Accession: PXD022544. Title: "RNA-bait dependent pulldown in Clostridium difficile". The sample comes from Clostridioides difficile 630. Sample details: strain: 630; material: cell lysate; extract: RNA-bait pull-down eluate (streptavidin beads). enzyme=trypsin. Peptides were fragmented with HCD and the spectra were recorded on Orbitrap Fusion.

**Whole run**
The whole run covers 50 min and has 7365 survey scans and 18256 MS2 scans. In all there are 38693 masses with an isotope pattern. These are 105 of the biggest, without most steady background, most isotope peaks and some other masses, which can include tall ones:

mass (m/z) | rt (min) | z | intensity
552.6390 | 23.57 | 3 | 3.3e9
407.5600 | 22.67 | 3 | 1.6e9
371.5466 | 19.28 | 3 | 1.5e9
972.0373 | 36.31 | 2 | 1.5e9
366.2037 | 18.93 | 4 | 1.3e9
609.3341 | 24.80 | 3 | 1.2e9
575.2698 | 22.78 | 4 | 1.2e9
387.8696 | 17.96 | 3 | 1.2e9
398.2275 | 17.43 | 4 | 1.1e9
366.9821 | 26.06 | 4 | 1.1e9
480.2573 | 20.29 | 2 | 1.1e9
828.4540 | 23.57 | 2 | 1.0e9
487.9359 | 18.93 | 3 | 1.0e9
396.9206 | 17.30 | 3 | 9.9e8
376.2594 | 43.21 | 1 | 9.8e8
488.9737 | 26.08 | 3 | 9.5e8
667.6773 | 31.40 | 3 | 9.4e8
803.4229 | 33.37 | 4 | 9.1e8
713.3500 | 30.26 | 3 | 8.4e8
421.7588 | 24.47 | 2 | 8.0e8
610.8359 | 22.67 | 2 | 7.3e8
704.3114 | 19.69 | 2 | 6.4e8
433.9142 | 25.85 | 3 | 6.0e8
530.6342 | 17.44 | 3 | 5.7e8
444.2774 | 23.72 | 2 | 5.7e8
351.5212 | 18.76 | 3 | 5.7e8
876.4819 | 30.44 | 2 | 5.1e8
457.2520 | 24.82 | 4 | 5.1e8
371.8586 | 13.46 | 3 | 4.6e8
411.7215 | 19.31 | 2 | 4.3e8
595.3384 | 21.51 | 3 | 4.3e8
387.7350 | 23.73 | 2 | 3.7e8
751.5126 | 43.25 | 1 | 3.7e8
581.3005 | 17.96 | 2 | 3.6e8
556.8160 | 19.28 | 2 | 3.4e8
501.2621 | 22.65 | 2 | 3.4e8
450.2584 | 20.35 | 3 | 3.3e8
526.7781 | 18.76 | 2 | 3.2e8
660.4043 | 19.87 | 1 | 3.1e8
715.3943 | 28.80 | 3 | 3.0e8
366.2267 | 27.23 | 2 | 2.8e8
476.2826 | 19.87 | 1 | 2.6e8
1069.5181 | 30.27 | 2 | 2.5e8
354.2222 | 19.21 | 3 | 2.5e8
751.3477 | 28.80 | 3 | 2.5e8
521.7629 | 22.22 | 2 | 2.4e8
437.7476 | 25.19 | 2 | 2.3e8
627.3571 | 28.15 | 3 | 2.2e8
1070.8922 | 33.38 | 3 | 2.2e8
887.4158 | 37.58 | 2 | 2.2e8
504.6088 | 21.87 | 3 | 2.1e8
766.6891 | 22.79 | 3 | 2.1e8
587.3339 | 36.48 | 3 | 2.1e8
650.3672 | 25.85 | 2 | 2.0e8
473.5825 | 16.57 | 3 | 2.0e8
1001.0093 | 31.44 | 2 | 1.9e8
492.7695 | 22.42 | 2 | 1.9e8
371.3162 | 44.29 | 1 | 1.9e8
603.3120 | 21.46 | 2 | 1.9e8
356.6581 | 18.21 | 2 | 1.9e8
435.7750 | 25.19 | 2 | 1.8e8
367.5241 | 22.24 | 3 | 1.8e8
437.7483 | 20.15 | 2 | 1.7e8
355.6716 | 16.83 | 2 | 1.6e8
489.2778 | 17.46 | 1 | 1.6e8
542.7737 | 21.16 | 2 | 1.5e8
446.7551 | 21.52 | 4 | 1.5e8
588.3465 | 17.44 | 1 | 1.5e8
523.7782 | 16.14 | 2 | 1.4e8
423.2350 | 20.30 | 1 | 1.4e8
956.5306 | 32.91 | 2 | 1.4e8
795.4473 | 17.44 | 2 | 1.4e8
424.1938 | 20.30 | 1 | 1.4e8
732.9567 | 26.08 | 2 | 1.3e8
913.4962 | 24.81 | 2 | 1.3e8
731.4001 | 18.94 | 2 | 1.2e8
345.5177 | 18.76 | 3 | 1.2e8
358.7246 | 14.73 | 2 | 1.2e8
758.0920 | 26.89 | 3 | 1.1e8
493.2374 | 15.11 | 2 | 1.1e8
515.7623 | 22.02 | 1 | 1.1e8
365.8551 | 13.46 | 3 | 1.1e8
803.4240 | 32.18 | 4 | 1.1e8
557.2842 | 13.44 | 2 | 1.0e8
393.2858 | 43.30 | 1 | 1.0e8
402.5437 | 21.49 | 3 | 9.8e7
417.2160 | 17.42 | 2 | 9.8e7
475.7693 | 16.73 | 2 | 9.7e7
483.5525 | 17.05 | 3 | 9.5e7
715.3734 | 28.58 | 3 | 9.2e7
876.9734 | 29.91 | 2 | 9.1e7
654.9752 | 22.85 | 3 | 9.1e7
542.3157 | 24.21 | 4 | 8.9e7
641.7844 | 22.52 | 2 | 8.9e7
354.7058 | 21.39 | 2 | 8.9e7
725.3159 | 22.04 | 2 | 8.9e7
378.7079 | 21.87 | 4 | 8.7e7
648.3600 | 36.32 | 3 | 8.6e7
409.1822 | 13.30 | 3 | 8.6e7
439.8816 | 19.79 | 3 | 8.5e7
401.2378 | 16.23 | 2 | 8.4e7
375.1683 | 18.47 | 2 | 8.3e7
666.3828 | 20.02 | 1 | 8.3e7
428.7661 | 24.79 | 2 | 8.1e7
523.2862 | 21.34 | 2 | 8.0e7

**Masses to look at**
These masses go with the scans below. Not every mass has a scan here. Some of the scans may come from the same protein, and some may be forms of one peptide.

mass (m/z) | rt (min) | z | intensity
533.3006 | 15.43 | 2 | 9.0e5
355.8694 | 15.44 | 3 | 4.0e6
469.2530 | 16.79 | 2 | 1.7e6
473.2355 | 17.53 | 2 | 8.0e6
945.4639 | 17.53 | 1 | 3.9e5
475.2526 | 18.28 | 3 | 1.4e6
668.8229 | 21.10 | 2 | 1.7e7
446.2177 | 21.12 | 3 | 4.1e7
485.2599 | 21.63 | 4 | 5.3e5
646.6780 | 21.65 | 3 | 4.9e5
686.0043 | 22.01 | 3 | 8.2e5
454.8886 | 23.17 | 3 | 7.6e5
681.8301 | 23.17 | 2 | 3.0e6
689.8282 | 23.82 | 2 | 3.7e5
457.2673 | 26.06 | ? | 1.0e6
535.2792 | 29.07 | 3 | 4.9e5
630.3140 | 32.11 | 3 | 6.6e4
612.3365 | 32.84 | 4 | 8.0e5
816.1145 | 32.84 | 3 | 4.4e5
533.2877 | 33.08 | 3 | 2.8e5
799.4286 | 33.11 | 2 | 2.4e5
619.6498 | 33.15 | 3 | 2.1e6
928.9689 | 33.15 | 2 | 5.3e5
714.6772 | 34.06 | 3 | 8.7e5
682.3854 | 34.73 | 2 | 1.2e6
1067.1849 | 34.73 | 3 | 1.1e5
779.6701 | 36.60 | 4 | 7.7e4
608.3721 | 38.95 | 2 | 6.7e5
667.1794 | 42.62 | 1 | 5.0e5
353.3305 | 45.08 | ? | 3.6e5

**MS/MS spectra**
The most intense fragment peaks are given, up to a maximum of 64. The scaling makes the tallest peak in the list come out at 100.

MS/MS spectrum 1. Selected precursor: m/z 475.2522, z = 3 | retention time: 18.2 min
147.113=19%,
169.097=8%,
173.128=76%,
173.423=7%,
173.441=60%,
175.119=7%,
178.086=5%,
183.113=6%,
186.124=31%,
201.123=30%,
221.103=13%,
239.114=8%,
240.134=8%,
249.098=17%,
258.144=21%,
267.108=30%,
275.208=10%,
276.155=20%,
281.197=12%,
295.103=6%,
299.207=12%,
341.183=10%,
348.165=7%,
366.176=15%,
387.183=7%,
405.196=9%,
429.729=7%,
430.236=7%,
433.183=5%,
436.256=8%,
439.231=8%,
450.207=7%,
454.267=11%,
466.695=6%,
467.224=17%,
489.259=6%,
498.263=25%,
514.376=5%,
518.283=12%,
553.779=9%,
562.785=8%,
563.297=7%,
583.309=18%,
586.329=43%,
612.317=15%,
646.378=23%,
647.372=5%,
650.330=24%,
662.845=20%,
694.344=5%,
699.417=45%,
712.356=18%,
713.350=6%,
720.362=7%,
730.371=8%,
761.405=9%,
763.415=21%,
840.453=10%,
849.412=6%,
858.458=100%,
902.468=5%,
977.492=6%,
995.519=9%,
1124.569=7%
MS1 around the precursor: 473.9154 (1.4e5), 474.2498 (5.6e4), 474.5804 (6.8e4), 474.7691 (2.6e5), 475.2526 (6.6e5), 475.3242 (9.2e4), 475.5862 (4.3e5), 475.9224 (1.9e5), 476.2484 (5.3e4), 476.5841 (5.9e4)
Ion assignments: y1+ +K (147.113), y2+ +E (276.155), y3+ +E (405.196), y4+ +L (518.283), y5+ +K (646.378), y6+ +D (761.405), y7+ +P (858.458), y7++ (429.729), y8+ +H (995.519), y8++ (498.263), y9+ +E (1124.569), y9++ (562.785), y10++ +V (612.317), y11++ +T (662.845), b2+ +VT (201.123), y2-H2O+ (258.144), y3-H2O+ (387.183), y7-H2O+ (840.453), y8-H2O++ (489.259), y9-H2O++ (553.779), b2-H2O+ (183.113), a2+ (173.128), int(EH-CO) (239.114), int(EH-H2O) (249.098), int(EH) (267.108), int(PDK) (341.183), int(VEH-H2O) (348.165), int(VEH) (366.176), int(PDKL) (454.267), int(TVEH) (467.224), int(PDKLE) (583.309), int(PDKLEE) (712.356)
Best match: VTVEHPDKLEEK [99%]
Source protein: Maltose/maltodextrin-binding periplasmic protein (malE, P0AEX9, Escherichia coli)

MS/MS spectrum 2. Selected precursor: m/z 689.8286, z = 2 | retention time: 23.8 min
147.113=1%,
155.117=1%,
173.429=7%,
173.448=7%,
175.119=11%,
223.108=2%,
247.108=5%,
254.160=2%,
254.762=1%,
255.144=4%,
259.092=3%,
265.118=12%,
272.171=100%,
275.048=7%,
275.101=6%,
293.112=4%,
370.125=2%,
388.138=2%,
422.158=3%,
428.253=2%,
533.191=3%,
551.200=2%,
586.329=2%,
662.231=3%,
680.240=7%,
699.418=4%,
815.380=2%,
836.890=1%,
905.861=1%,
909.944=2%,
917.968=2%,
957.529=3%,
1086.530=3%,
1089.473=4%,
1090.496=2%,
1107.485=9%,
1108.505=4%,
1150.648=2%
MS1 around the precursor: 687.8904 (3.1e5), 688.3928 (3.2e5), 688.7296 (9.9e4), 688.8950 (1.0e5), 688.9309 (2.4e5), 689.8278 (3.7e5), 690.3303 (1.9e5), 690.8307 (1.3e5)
Ion assignments: y1+ +R (175.119), y2+ +P (272.171), y5+ +AKD (586.329), y6+ +L (699.418), y9+ +EEE (1086.530), b2+ +[Acetyl]-SY (293.112), b3+ +E (422.158), b4+ +E (551.200), b5+ +E (680.240), b9+ (1107.485), y2-H2O+ (254.160), y2-NH3+ (255.144), b2-H2O+ (275.101), b4-H2O+ (533.191), b5-H2O+ (662.231), b9-H2O+ (1089.473), a2+ (265.118), int(EE) (259.092), int(EEE-H2O) (370.125), int(EEE) (388.138), int(LAKD) (428.253)
Best match: [Acetyl]-SYEEELAKDPR [90%]
Source protein: Maltose/maltodextrin-binding periplasmic protein (malE, P0AEX9, Escherichia coli)

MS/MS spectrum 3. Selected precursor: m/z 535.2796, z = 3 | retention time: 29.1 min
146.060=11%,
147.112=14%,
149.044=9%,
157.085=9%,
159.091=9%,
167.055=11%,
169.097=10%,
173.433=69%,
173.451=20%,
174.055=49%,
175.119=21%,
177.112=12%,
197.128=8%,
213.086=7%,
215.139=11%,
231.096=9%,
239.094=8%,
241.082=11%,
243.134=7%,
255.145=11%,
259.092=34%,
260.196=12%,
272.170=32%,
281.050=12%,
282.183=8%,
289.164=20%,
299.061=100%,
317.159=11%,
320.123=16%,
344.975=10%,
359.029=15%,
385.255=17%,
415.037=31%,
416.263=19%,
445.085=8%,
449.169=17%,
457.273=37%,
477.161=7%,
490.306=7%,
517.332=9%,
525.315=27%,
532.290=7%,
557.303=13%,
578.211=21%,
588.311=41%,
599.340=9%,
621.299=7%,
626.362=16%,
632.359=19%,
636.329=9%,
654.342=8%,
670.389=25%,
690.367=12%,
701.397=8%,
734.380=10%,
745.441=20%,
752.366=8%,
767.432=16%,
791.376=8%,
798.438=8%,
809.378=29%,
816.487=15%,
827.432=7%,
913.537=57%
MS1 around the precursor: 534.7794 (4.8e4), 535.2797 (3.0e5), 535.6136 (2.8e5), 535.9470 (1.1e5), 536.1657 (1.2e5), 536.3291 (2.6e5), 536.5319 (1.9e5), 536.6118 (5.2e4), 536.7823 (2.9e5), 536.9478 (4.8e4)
Ion assignments: y1+ +K (147.112), y2+ +L (260.196), y4+ +KE (517.332), y5+ +D (632.359), y6+ +L (745.441), y7+ +A (816.487), y8+ +P (913.537), y8++ (457.273), b2+ +TW[Dioxidation] (320.123), b3+ +E (449.169), b4+ +E (578.211), int(IPA) (282.183), int(W[Dioxidation]EE) (477.161), int(PALDKE) (654.342), immonium W (159.091)
Best match: TW[Dioxidation]EEIPALDKELK [90%]
Source protein: Maltose/maltodextrin-binding periplasmic protein (malE, P0AEX9, Escherichia coli)

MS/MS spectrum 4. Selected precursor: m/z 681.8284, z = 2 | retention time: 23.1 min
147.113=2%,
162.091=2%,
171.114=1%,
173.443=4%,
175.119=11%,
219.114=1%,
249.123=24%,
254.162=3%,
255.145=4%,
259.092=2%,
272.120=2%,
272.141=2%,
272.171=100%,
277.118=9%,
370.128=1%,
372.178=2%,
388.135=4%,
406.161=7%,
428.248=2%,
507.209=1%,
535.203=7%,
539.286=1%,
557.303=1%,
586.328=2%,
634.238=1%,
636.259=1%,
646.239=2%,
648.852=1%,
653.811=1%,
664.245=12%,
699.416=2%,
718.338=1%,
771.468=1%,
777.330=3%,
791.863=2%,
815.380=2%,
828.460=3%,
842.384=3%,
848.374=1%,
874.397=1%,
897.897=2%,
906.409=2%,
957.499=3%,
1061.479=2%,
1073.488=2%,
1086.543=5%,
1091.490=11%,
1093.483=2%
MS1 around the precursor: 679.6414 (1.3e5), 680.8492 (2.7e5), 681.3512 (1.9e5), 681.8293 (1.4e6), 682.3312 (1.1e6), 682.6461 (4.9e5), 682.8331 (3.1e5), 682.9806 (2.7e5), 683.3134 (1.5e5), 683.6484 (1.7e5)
Relative to scan 2, this peptide measures about 16.00 Da lighter. Shared peaks include that scan's y1+, y2+, y5+, y6+ and y9+. Shifted by that mass: that scan's b2+ to 277.118, b3+ to 406.161, b4+ to 535.203, b5+ to 664.245, b9+ to 1091.490.
Ion assignments: y1+ +R (175.119), y2+ +P (272.171), y5+ +AKD (586.328), y6+ +L (699.416), y7+ +E (828.460), y8+ +E (957.499), y9+ +E (1086.543), b2+ +[Delta:H(2)C(2)]-SY (277.118), b3+ +E (406.161), b4+ +E (535.203), b5+ +E (664.245), b6+ +L (777.330), b7+ +A (848.374), b9+ +KD (1091.490), y2-H2O+ (254.162), y2-NH3+ (255.145), b5-H2O+ (646.239), b9-H2O+ (1073.488), a2+ (249.123), a4+ (507.209), int(EE) (259.092), int(EEL) (372.178), int(EEE) (388.135), int(LAKD) (428.248)
Best match: [Delta:H(2)C(2)]-SYEEELAKDPR [85%]
Source protein: Maltose/maltodextrin-binding periplasmic protein (malE, P0AEX9, Escherichia coli)

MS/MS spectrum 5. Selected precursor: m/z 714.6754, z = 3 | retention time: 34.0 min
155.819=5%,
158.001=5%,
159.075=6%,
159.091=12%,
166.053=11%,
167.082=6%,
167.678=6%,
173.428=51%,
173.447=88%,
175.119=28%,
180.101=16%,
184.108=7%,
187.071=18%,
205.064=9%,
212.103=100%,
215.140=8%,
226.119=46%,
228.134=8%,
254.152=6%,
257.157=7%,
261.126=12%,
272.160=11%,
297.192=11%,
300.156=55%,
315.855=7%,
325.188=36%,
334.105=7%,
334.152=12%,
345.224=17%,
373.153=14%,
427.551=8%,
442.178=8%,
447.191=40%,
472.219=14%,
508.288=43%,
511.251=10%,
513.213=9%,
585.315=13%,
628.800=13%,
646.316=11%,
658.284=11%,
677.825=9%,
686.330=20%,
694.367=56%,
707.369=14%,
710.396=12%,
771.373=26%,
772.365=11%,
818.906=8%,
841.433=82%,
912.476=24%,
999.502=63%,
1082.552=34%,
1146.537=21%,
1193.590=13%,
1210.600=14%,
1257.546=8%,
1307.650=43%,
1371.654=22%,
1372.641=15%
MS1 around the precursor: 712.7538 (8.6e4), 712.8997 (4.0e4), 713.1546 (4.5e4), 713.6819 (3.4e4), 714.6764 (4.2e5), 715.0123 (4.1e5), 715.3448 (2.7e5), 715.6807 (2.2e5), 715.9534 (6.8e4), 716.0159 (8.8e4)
Ion assignments: y1+ +R (175.119), y3+ +AV (345.224), y4+ +Y (508.288), y5+ +W (694.367), y6+ +F (841.433), y7+ +A (912.476), y8+ +S (999.502), y9+ +M[Oxidation] (1146.537), y11+ +PQ (1371.654), y11++ (686.330), b2+ +GE (187.071), b3+ +I (300.156), b4+ +M[Oxidation] (447.191), b6+ +PN (658.284), b7+ +I (771.373), y2-NH3+ (257.157), y10-CH4SO+ (1210.600), y10-H2O++ (628.800), y11-CH4SO+ (1307.650), y11-NH3++ (677.825), b7-CH4SO+ (707.369), a2+ (159.075), a3+ (272.160), int(PN-CO) (184.108), int(PN) (212.103), int(PQ) (226.119), int(NI) (228.134), int(IM[Oxidation]) (261.126), int(PNI) (325.188), int(FW) (334.152), int(PQM[Oxidation]) (373.153), int(IM[Oxidation]PN) (472.219), immonium W (159.091)
Best match: GEIM[Oxidation]PNIPQM[Oxidation]SAFWYAVR [99%]
Source protein: Maltose/maltodextrin-binding periplasmic protein (malE, P0AEX9, Escherichia coli)

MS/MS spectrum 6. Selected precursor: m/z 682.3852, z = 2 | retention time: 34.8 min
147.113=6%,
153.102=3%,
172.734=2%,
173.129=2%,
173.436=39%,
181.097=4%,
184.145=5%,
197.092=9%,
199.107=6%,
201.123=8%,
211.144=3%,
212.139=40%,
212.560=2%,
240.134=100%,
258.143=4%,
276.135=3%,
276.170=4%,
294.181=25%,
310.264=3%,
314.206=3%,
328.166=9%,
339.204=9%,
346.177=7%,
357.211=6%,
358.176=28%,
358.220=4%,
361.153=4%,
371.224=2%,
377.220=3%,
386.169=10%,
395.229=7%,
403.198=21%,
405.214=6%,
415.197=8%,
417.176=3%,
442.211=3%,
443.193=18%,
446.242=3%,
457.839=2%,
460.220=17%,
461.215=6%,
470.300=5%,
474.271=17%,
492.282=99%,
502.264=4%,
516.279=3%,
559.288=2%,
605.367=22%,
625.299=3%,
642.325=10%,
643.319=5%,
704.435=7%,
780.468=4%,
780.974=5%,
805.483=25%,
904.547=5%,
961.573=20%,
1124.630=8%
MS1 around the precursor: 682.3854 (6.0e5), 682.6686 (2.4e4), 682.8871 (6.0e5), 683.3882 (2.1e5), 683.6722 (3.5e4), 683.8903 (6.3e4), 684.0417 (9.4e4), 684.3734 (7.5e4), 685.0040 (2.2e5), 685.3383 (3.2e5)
Ion assignments: y1+ +K (147.113), y2+ +F (294.181), y3+ +T (395.229), y4+ +P (492.282), y5+ +L (605.367), y6+ +V (704.435), y7+ +T (805.483), y8+ +V (904.547), y9+ +G (961.573), y10+ +Y (1124.630), b2+ +[Delta:H(2)C(2)]-VN (240.134), b3+ +Y (403.198), b4+ +G (460.220), b5+ +V (559.288), y2-H2O+ (276.170), y3-H2O+ (377.220), y4-H2O+ (474.271), b3-NH3+ (386.169), b4-H2O+ (442.211), b4-NH3+ (443.193), b6-H2O+ (642.325), a2+ (212.139), int(VT-CO) (173.129), int(PT-H2O) (181.097), int(PT) (199.107), int(VT) (201.123), int(LP) (211.144), int(GVT) (258.143), int(TVL) (314.206), int(PTF-H2O) (328.166), int(PTF) (346.177), int(GVTV) (357.211)
Best match: [Delta:H(2)C(2)]-VNYGVTVLPTFK [90%]
Source protein: Maltose/maltodextrin-binding periplasmic protein (malE, P0AEX9, Escherichia coli)

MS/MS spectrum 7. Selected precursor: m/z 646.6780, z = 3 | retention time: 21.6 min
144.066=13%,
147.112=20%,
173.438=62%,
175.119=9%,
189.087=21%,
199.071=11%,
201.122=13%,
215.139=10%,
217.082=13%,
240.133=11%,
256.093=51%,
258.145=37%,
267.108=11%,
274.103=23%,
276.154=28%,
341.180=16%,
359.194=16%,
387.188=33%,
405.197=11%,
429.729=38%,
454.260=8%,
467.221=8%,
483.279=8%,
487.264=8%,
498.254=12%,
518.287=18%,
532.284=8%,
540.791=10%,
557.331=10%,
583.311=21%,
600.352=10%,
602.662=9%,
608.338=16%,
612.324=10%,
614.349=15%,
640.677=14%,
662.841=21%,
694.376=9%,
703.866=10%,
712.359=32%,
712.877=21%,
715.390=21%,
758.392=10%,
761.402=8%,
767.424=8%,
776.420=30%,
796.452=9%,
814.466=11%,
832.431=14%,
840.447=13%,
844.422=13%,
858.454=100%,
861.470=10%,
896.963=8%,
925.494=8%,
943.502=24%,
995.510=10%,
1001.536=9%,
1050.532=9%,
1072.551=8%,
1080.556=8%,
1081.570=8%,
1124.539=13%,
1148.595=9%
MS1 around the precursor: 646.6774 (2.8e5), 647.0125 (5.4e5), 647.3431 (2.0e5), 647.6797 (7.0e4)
Against scan 1, this peptide measures about 514.28 Da heavier. The peaks in common include that scan's y4+, y6+, y7+, y7++, y8+, y8++, y10++ and y11++. Shifted by that mass: scan 1's b2+ to 715.390 (b7+ here).
Ion assignments: y1+ +K (147.112), y2+ +E (276.154), y3+ +E (405.197), y4+ +L (518.287), y6+ +DK (761.402), y7+ +P (858.454), y7++ (429.729), y8+ +H (995.510), y8++ (498.254), y9+ +E (1124.539), y10++ +V (612.324), y11++ +T (662.841), y13++ +KV (776.420), y15++ +GI (861.470), y16+++ +T (608.338), b2+ +DT (217.082), b3+ +G (274.103), b4+ +I (387.188), b5++ +K (258.145), b6+ +V (614.349), b7+ +T (715.390), b8+ +V (814.466), b9+ +E (943.502), b10+ +H (1080.556), b10++ (540.791), b14++ (767.424), y7-H2O+ (840.447), y12-NH3++ (703.866), b2-H2O+ (199.071), b3-H2O+ (256.093), b8-H2O+ (796.452), b9-H2O+ (925.494), b10-NH3++ (532.284), a2+ (189.087), a4+ (359.194), prec-H2O+++ (640.677), int(VT) (201.122), int(EH) (267.108), int(PDK) (341.180), int(TVEH) (467.221), int(PDKLE) (583.311)
Best match: DTGIKVTVEHPDKLEEK [99%]
Source protein: Maltose/maltodextrin-binding periplasmic protein (malE, P0AEX9, Escherichia coli)

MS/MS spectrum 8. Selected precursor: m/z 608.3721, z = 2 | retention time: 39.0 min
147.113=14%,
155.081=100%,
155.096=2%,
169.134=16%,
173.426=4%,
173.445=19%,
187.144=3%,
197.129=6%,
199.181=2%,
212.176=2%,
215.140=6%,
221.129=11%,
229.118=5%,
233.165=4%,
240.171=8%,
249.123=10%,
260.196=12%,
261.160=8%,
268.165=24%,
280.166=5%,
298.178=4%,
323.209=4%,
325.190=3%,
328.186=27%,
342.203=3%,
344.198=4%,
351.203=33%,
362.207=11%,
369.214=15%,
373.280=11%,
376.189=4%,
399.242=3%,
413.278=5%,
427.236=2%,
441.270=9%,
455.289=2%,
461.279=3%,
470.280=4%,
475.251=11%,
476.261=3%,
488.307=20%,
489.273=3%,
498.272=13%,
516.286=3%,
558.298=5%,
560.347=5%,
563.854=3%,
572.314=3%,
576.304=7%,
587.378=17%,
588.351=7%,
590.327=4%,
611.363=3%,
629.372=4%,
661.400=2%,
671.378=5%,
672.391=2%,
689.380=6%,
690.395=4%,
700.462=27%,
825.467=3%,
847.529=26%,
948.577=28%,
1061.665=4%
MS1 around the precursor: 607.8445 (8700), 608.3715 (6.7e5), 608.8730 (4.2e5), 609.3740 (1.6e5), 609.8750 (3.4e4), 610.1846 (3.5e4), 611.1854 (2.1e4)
Ion assignments: y1+ +K (147.113), y2+ +I (260.196), y3+ +L (373.280), y4+ +D (488.307), y5+ +V (587.378), y6+ +L (700.462), y7+ +F (847.529), y8+ +T (948.577), y9+ +L (1061.665), b2+ +[Delta:H(2)C(2)]-AG (155.081), b3+ +L (268.165), b4+ +T (369.214), b5+ +F (516.286), b6+ +L (629.372), b4-H2O+ (351.203), b5-H2O+ (498.272), b6-H2O+ (611.363), a3+ (240.171), int(LT-CO) (187.144), int(LT-H2O) (197.129), int(LT) (215.140), int(TF-CO) (221.129), int(DL) (229.118), int(FL-CO) (233.165), int(TF) (249.123), int(FL) (261.160), int(LVD) (328.186), int(DLI) (342.203), int(LTF-H2O) (344.198), int(LTF) (362.207), int(LVDL) (441.270), int(TFLV) (461.279)
Best match: [Delta:H(2)C(2)]-AGLTFLVDLIK [90%]
Source protein: Maltose/maltodextrin-binding periplasmic protein (malE, P0AEX9, Escherichia coli)

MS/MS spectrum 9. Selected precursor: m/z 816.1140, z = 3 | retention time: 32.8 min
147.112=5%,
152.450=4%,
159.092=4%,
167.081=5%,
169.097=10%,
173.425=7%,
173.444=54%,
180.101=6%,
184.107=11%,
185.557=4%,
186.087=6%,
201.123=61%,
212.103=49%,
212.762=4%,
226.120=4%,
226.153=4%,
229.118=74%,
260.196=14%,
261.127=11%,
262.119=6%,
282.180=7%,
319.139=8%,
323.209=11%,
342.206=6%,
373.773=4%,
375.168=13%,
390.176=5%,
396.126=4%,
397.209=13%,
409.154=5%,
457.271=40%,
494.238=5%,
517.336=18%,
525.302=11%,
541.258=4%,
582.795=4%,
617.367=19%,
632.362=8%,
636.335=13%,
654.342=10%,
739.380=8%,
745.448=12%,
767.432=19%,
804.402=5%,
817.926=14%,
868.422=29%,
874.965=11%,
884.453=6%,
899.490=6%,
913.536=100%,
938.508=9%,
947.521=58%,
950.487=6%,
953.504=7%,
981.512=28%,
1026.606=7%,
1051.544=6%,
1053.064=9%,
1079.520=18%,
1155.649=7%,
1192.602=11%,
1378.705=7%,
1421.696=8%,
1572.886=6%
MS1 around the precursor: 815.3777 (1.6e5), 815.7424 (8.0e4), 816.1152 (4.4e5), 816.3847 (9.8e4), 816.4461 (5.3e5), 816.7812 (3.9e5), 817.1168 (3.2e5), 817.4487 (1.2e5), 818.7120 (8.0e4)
Relative to scan 3, the neutral mass is about 842.50 Da heavier. The peaks in common include scan 3's y1+, y2+, y4+, y5+, y6+, y8+ and y8++.
Ion assignments: y1+ +K (147.112), y2+ +L (260.196), y4+ +KE (517.336), y5+ +D (632.362), y6+ +L (745.448), y8+ +PA (913.536), y8++ (457.271), y9+ +I (1026.606), y10+ +E (1155.649), y16++ (947.521), y18++ +PN (1053.064), b2+ +DL (229.118), b3+ +L (342.206), y16-H2O++ (938.508), b16-NH3++ (899.490), a2+ (201.123), int(PA) (169.097), int(PN-CO) (184.107), int(PN) (212.103), int(PK) (226.153), int(IPA) (282.180), int(PPK) (323.209), int(PALD) (397.209), int(PALDK) (525.302), int(PALDKE) (654.342), int(PPKTWE) (739.380), immonium W (159.092)
Best match: DLLPNPPKTWEEIPALDKELK [99%]
Source protein: Maltose/maltodextrin-binding periplasmic protein (malE, P0AEX9, Escherichia coli)

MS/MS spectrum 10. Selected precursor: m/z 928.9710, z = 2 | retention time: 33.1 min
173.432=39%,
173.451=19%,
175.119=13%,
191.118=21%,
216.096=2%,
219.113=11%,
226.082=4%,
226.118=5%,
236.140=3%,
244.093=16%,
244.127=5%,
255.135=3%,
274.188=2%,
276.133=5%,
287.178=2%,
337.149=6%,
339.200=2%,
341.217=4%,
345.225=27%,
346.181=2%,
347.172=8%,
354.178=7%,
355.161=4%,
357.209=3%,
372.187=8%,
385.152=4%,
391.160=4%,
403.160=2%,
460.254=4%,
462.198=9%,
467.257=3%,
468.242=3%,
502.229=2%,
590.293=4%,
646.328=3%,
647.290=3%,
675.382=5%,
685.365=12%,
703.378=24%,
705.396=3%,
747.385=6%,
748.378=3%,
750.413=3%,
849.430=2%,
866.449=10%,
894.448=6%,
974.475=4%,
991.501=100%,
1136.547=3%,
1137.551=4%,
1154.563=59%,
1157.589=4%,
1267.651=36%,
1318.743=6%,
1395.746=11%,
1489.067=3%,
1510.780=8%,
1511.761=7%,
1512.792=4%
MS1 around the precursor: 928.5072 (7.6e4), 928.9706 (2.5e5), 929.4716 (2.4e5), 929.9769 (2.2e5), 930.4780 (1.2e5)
Ion assignments: y1+ +R (175.119), y2+ +V (274.188), y3+ +A (345.225), y4+ +D (460.254), y5+ +W (646.328), y6+ +T (747.385), y7+ +F (894.448), y8+ +P (991.501), y9+ +Y (1154.563), y10+ +L (1267.651), y11+ +K (1395.746), y12+ +D (1510.780), b2+ +AF (219.113), b3+ +Q (347.172), b4+ +D (462.198), b5+ +K (590.293), b6+ +L (703.378), b7+ +Y (866.449), y8-NH3+ (974.475), y9-H2O+ (1136.547), b6-H2O+ (685.365), a2+ (191.118), a6+ (675.382), int(QD) (244.093), int(FQ) (276.133), int(QDK) (372.187), int(TWD-H2O) (385.152), int(FQD) (391.160), int(TWD) (403.160)
Best match: AFQDKLYPFTWDAVR [99%]
Source protein: Maltose/maltodextrin-binding periplasmic protein (malE, P0AEX9, Escherichia coli)

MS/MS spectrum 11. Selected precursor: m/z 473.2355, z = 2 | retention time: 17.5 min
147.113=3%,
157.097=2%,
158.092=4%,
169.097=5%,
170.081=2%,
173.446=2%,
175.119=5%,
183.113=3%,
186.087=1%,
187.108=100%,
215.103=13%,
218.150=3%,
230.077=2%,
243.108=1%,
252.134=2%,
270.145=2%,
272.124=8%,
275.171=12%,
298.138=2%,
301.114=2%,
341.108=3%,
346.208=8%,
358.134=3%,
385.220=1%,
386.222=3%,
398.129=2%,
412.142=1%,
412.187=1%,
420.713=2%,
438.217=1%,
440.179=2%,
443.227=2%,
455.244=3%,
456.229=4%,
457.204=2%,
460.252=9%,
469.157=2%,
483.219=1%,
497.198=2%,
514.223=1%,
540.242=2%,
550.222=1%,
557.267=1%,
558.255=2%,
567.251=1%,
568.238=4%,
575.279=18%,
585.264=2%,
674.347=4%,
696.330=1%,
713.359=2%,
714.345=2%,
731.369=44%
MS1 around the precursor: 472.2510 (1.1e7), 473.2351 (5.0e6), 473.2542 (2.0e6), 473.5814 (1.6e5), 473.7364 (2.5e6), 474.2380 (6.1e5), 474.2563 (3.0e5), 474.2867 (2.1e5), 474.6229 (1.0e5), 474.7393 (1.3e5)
Ion assignments: y1+ +K (147.113), y2+ +A (218.150), y3+ +G (275.171), y4+ +A (346.208), y5+ +N (460.252), y6+ +D (575.279), y7+ +V (674.347), y8+ +G (731.369), b2+ +DV (215.103), b3+ +G (272.124), y5-NH3+ (443.227), y6-H2O+ (557.267), y6-NH3+ (558.255), y8-H2O+ (713.359), y8-NH3+ (714.345), a2+ (187.108), int(VG) (157.097), int(NA-CO) (158.092), int(NA) (186.087), int(DN) (230.077), int(NAG) (243.108), int(DNA) (301.114), int(DNAG) (358.134)
Best match: DVGVDNAGAK [99%]
Source protein: Maltose/maltodextrin-binding periplasmic protein (malE, P0AEX9, Escherichia coli)

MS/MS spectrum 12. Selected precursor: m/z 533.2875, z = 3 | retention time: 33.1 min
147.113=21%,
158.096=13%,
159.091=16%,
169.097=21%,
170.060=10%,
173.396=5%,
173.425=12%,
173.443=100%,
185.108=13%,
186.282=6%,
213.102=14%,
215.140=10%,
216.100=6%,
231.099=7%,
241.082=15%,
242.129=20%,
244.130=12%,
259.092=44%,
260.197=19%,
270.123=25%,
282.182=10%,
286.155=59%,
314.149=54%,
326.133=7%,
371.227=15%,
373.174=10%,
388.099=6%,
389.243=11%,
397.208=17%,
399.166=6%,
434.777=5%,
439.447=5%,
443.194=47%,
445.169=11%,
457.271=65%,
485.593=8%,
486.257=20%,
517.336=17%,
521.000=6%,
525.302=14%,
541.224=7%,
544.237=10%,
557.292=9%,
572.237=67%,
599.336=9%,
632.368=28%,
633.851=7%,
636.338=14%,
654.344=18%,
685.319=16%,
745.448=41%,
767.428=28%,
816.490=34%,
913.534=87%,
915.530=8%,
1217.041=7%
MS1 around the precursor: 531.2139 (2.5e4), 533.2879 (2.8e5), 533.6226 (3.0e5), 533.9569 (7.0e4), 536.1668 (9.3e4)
Against scan 3, the neutral mass is about 5.98 Da lighter. Shared peaks include that scan's y1+, y2+, y4+, y5+, y6+, y7+, y8+ and y8++. Moved by the same mass: scan 3's b2+ to 314.149, b3+ to 443.194, b4+ to 572.237.
Ion assignments: y1+ +K (147.113), y2+ +L (260.197), y3+ +E (389.243), y4+ +K (517.336), y5+ +D (632.368), y6+ +L (745.448), y7+ +A (816.490), y8+ +P (913.534), y8++ (457.271), b2+ +[Delta:H(2)C(2)]-TW (314.149), b3+ +E (443.194), b4+ +E (572.237), b5+ +I (685.319), y3-H2O+ (371.227), y11-H2O++ (633.851), a2+ (286.155), int(PA) (169.097), int(EE-CO) (231.099), int(EE-H2O) (241.082), int(DK) (244.130), int(EE) (259.092), int(IPA) (282.182), int(DKE) (373.174), int(PALD) (397.208), int(LDKE) (486.257), int(PALDK) (525.302), int(PALDKE) (654.344), immonium W (159.091)
Best match: [Delta:H(2)C(2)]-TWEEIPALDKELK [90%]
Source protein: Maltose/maltodextrin-binding periplasmic protein (malE, P0AEX9, Escherichia coli)

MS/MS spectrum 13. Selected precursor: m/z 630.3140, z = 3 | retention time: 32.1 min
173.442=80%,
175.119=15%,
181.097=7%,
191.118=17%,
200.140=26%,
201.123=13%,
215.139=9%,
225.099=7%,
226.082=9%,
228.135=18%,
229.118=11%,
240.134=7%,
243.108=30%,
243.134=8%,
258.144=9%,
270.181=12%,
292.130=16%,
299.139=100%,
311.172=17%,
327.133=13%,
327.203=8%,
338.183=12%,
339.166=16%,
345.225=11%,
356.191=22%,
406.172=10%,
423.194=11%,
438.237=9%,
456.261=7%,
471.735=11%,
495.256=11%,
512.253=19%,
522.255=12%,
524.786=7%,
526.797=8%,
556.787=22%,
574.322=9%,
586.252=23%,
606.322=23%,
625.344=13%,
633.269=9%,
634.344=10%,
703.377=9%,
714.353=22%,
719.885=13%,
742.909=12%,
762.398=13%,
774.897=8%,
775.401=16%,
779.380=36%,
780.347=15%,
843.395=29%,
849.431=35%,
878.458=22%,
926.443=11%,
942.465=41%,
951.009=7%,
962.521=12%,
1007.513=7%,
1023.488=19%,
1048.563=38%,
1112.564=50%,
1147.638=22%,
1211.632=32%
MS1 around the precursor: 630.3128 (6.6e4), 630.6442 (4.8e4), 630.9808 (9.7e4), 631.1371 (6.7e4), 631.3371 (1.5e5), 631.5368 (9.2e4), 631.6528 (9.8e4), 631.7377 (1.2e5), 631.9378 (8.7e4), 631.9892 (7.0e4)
Compared with scan 10, the neutral mass is about 31.99 Da heavier. Recurring here: that scan's b6+, y1+ and y3+. Moved by the same mass: that scan's y6+ to 779.380, y7+ to 926.443, y8+ to 1023.488.
Ion assignments: y1+ +R (175.119), y3+ +AV (345.225), y6+ +TW[Dioxidation]D (779.380), y7+ +F (926.443), y8+ +P (1023.488), y8++ (512.253), b6+ (703.377), b10+ (1211.632), b7-NH3+ (849.431), a2+ (191.118)
Best match: AFQDKLYPFTW[Dioxidation]DAVR [85%]
Source protein: Maltose/maltodextrin-binding periplasmic protein (malE, P0AEX9, Escherichia coli)

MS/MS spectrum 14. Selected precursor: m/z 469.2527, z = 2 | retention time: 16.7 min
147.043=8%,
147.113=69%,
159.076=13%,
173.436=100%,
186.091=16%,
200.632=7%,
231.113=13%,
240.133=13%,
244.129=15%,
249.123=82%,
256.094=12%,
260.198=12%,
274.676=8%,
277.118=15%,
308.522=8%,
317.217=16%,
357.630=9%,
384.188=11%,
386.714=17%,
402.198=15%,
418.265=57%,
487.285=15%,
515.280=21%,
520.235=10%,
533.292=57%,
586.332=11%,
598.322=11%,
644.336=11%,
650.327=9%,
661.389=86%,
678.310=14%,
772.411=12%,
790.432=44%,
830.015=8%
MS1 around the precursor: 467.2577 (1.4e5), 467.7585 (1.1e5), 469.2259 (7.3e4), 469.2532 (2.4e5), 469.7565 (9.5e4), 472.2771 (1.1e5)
Ion assignments: y1+ +K (147.113), y2+ +I (260.198), y3+ +G (317.217), y4+ +T (418.265), y5+ +D (533.292), y6+ +K (661.389), y7+ +E (790.432), b2+ +FE (277.118), b4+ +KD (520.235), b6+ +TG (678.310), y4-H2O++ (200.632), y5-H2O+ (515.280), y7-H2O++ (386.714), a2+ (249.123), int(TG) (159.076), int(KD) (244.129), int(KDTG) (402.198)
Best match: FEKDTGIK [99%]
Source protein: Maltose/maltodextrin-binding periplasmic protein (malE, P0AEX9, Escherichia coli)

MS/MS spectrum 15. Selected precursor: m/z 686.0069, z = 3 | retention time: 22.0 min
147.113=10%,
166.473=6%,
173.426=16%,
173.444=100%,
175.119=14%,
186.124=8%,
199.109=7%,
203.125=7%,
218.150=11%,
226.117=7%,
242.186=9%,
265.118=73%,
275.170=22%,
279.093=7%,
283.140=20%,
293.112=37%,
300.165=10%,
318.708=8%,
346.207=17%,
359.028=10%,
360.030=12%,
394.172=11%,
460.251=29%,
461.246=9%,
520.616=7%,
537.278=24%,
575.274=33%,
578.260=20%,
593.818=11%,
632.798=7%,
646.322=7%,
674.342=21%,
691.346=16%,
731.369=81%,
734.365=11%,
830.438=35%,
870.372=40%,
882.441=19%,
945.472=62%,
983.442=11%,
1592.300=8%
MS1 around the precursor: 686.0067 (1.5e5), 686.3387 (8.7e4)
Relative to scan 11, the neutral mass is about 1110.54 Da heavier. Recurring here: scan 11's y1+, y2+, y3+, y4+, y5+, y6+, y7+ and y8+.
Ion assignments: y1+ +K (147.113), y2+ +A (218.150), y3+ +G (275.170), y4+ +A (346.207), y5+ +N (460.251), y6+ +D (575.274), y7+ +V (674.342), y8+ +G (731.369), y9+ +V (830.438), y10+ +D (945.472), y11++ +K (537.278), y12++ +I (593.818), y17++ (882.441), b2+ +YE (293.112), b7+ (870.372), b8+ +I (983.442), a2+ (265.118), int(GK) (186.124), int(IK) (242.186), int(NGK) (300.165)
Best match: YENGKYDIKDVGVDNAGAK [99%]
Source protein: Maltose/maltodextrin-binding periplasmic protein (malE, P0AEX9, Escherichia coli)

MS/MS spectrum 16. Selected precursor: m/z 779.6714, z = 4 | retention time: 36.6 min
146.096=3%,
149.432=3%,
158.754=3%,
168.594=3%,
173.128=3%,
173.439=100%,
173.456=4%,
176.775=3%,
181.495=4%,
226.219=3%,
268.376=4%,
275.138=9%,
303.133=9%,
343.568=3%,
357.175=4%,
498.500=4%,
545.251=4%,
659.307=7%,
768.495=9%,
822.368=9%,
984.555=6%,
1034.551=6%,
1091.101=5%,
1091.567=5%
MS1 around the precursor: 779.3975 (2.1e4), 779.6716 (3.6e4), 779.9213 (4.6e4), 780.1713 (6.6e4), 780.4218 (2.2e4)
Ion assignments: y8+ (768.495), y20++ (1034.551), y21++ +L (1091.101), b2+ +[Delta:H(2)C(2)]-EF (303.133), b4+ +LE (545.251), b5+ +N (659.307), b6+ +Y (822.368), a2+ (275.138), int(LEN) (357.175)
Best match: [Delta:H(2)C(2)]-EFLENYLLTDEGLEAVNKDKPLGAVALK [40%]
Source protein: Maltose/maltodextrin-binding periplasmic protein (malE, P0AEX9, Escherichia coli), if the peptide is right

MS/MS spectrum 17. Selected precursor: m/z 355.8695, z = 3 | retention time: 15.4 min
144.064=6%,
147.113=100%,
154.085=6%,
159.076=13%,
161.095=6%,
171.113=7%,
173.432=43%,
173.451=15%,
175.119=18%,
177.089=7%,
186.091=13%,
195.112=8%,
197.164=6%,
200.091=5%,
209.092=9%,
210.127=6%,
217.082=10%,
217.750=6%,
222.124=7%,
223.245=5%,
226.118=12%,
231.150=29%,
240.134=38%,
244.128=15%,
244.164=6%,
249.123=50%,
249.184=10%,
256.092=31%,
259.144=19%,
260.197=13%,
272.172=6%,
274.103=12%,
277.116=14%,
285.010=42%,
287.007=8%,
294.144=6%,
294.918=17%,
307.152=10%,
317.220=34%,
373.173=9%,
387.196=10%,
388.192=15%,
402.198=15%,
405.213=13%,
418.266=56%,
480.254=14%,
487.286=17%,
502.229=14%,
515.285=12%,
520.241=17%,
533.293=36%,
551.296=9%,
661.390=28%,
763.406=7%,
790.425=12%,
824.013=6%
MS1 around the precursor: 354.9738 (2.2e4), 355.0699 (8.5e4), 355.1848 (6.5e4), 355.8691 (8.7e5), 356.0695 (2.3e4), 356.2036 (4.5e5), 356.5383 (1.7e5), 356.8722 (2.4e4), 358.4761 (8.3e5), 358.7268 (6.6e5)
Relative to scan 14, this peptide measures about 128.10 Da heavier. Shared peaks include scan 14's y1+, y2+, y3+, y4+, y5+, y6+ and y7+. Shifted by that mass: scan 14's b2+ to 405.213 (b3+ here).
Ion assignments: y1+ +K (147.113), y2+ +I (260.197), y3+ +G (317.220), y4+ +T (418.266), y5+ +D (533.293), y6+ +K (661.390), y7+ +E (790.425), b3+ +KFE (405.213), y5-H2O+ (515.285), b2-NH3+ (259.144), int(DTG-H2O) (256.092), int(DTG) (274.103), int(EKD) (373.173), int(KDTG) (402.198), int(FEKD) (520.241)
Best match: KFEKDTGIK [99%]
Source protein: Maltose/maltodextrin-binding periplasmic protein (malE, P0AEX9, Escherichia coli)

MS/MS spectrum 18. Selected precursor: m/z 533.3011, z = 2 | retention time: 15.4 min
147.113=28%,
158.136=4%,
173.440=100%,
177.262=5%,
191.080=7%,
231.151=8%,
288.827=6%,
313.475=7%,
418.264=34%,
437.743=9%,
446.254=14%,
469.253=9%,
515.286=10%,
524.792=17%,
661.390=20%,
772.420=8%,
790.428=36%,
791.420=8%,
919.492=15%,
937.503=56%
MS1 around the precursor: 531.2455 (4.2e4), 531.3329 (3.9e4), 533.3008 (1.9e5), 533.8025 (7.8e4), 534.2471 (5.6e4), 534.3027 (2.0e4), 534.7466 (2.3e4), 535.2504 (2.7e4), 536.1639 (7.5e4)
The same neutral mass as scan 17, at another charge and at about the same time. Shared peaks include scan 17's y1+, y4+, y6+ and y7+.
Ion assignments: y1+ +K (147.113), y4+ +TGI (418.264), y6+ +KD (661.390), y7+ +E (790.428), y8+ +F (937.503), y8++ (469.253), b8+ (919.492), y5-H2O+ (515.286), y7-H2O+ (772.420), prec-NH3++ (524.792)
Best match: KFEKDTGIK [99%]
Source protein: Maltose/maltodextrin-binding periplasmic protein (malE, P0AEX9, Escherichia coli)

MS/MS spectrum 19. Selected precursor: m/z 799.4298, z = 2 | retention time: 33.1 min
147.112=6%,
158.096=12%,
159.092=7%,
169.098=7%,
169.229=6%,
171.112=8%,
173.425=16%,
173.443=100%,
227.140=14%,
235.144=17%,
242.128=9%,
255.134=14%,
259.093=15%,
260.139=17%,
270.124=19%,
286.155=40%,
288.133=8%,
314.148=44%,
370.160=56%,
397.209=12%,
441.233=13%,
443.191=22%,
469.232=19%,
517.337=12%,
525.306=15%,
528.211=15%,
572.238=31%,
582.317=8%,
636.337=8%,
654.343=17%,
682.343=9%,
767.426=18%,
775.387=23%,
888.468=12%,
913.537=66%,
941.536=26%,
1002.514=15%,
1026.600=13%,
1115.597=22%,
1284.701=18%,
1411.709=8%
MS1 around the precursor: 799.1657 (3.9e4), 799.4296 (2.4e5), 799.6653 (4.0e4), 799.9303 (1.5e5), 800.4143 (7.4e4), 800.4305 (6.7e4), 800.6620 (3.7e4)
Same neutral mass as scan 12, in a different charge state and at about the same time. Shared peaks include scan 12's b2+, b3+, b4+, y1+, y4+ and y8+.
Ion assignments: y1+ +K (147.112), y4+ +KEL (517.337), y8+ (913.537), y9+ +I (1026.600), y11+ +EE (1284.701), b2+ +[Delta:H(2)C(2)]-TW (314.148), b3+ +E (443.191), b4+ +E (572.238), a2+ (286.155), int(PALD) (397.209), int(PALDK) (525.306), int(PALDKE) (654.343), immonium W (159.092)
Best match: [Delta:H(2)C(2)]-TWEEIPALDKELK [70%]
Source protein: Maltose/maltodextrin-binding periplasmic protein (malE, P0AEX9, Escherichia coli), if the peptide is right

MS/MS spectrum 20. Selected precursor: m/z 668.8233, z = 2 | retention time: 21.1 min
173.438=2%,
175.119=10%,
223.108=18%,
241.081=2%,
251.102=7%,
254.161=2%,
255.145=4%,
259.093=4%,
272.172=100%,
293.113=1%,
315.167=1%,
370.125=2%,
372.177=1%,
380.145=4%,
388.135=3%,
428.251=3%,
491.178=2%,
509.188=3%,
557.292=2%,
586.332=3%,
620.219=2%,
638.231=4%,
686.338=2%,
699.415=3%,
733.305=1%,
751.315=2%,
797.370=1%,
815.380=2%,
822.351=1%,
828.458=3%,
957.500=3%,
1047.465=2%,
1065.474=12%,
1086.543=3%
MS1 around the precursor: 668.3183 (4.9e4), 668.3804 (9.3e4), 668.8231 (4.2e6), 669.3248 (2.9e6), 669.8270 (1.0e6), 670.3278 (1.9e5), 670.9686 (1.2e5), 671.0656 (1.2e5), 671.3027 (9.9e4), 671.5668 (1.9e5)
Against scan 4, the neutral mass is about 26.01 Da lighter. Recurring here: that scan's y1+, y2+, y5+, y6+, y7+, y8+ and y9+. Shifted by that mass: that scan's b2+ to 251.102, b3+ to 380.145, b4+ to 509.188, b5+ to 638.231, b6+ to 751.315.
Ion assignments: y1+ +R (175.119), y2+ +P (272.172), y5+ +AKD (586.332), y6+ +L (699.415), y7+ +E (828.458), y8+ +E (957.500), y9+ +E (1086.543), b2+ +SY (251.102), b3+ +E (380.145), b4+ +E (509.188), b5+ +E (638.231), b6+ +L (751.315), b7+ +A (822.351), b9+ +KD (1065.474), y2-H2O+ (254.161), y2-NH3+ (255.145), b4-H2O+ (491.178), b5-H2O+ (620.219), b6-H2O+ (733.305), b9-H2O+ (1047.465), a2+ (223.108), int(EE-H2O) (241.081), int(EE) (259.093), int(YE) (293.113), int(AKD) (315.167), int(EEE-H2O) (370.125), int(EEL) (372.177), int(EEE) (388.135), int(LAKD) (428.251)
Best match: SYEEELAKDPR [99%]
Source protein: Maltose/maltodextrin-binding periplasmic protein (malE, P0AEX9, Escherichia coli)

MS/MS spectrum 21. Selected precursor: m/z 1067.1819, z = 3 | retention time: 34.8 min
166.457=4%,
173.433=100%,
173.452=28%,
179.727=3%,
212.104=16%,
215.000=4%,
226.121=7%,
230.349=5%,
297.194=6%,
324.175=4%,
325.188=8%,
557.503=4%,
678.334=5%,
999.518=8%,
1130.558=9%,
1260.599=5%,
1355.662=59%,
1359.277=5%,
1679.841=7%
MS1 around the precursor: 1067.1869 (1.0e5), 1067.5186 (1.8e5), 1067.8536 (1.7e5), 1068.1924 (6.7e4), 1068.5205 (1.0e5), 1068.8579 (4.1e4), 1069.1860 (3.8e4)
Ion assignments: y8+ (999.518), y9+ +M (1130.558), y11+ +PQ (1355.662), y11++ (678.334), y14+ +PNI (1679.841), b12+ (1260.599), int(PNI) (325.188)
Best match: IAATM[Oxidation]ENAQKGEIM[Oxidation]PNIPQMSAFWYAVR [60%]
Source protein: Maltose/maltodextrin-binding periplasmic protein (malE, P0AEX9, Escherichia coli), if the peptide is right

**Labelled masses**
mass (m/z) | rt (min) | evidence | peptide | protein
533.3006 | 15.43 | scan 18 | KFEKDTGIK | malE
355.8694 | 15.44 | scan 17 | KFEKDTGIK | malE
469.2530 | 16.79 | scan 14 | FEKDTGIK | malE
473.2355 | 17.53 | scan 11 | DVGVDNAGAK | malE
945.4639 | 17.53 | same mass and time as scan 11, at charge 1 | DVGVDNAGAK | malE
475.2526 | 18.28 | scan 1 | VTVEHPDKLEEK | malE
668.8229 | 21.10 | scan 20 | SYEEELAKDPR | malE
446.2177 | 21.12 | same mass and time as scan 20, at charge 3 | SYEEELAKDPR | malE
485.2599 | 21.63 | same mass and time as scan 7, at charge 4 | DTGIKVTVEHPDKLEEK | malE
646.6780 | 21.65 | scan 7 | DTGIKVTVEHPDKLEEK | malE
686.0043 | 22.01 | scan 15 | YENGKYDIKDVGVDNAGAK | malE
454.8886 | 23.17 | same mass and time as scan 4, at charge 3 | [Delta:H(2)C(2)]-SYEEELAKDPR | malE
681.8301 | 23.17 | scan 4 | [Delta:H(2)C(2)]-SYEEELAKDPR | malE
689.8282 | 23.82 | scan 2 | [Acetyl]-SYEEELAKDPR | malE
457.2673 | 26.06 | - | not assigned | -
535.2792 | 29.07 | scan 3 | TW[Dioxidation]EEIPALDKELK | malE
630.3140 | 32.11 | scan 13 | AFQDKLYPFTW[Dioxidation]DAVR | malE
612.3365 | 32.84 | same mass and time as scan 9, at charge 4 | DLLPNPPKTWEEIPALDKELK | malE
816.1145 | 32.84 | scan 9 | DLLPNPPKTWEEIPALDKELK | malE
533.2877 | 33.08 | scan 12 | [Delta:H(2)C(2)]-TWEEIPALDKELK | malE
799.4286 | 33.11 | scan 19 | [Delta:H(2)C(2)]-TWEEIPALDKELK (uncertain) | malE, if the peptide is right
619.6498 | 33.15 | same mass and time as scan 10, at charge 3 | AFQDKLYPFTWDAVR | malE
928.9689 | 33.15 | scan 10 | AFQDKLYPFTWDAVR | malE
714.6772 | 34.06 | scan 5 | GEIM[Oxidation]PNIPQM[Oxidation]SAFWYAVR | malE
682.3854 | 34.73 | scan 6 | [Delta:H(2)C(2)]-VNYGVTVLPTFK | malE
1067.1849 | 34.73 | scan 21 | IAATM[Oxidation]ENAQKGEIM[Oxidation]PNIPQMSAFWYAVR (uncertain) | malE, if the peptide is right
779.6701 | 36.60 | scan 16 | [Delta:H(2)C(2)]-EFLENYLLTDEGLEAVNKDKPLGAVALK (only a guess) | malE, if the peptide is right
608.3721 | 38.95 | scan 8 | [Delta:H(2)C(2)]-AGLTFLVDLIK | malE
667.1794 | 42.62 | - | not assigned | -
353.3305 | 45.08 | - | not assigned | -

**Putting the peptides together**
- Scans 1, 2, 3, 4, 5, 6, 7, 8, 9, 10, 11, 12, 13, 14, 15, 17, 18 and 20: 13 peptides of Maltose/maltodextrin-binding periplasmic protein (malE, P0AEX9, Escherichia coli). These scans cover residues 52-72, 110-124, 146-166, 197-226, 266-277, 332-342 and 353-370 of its 396 residues. Scans 16, 19 and 21 may belong here too.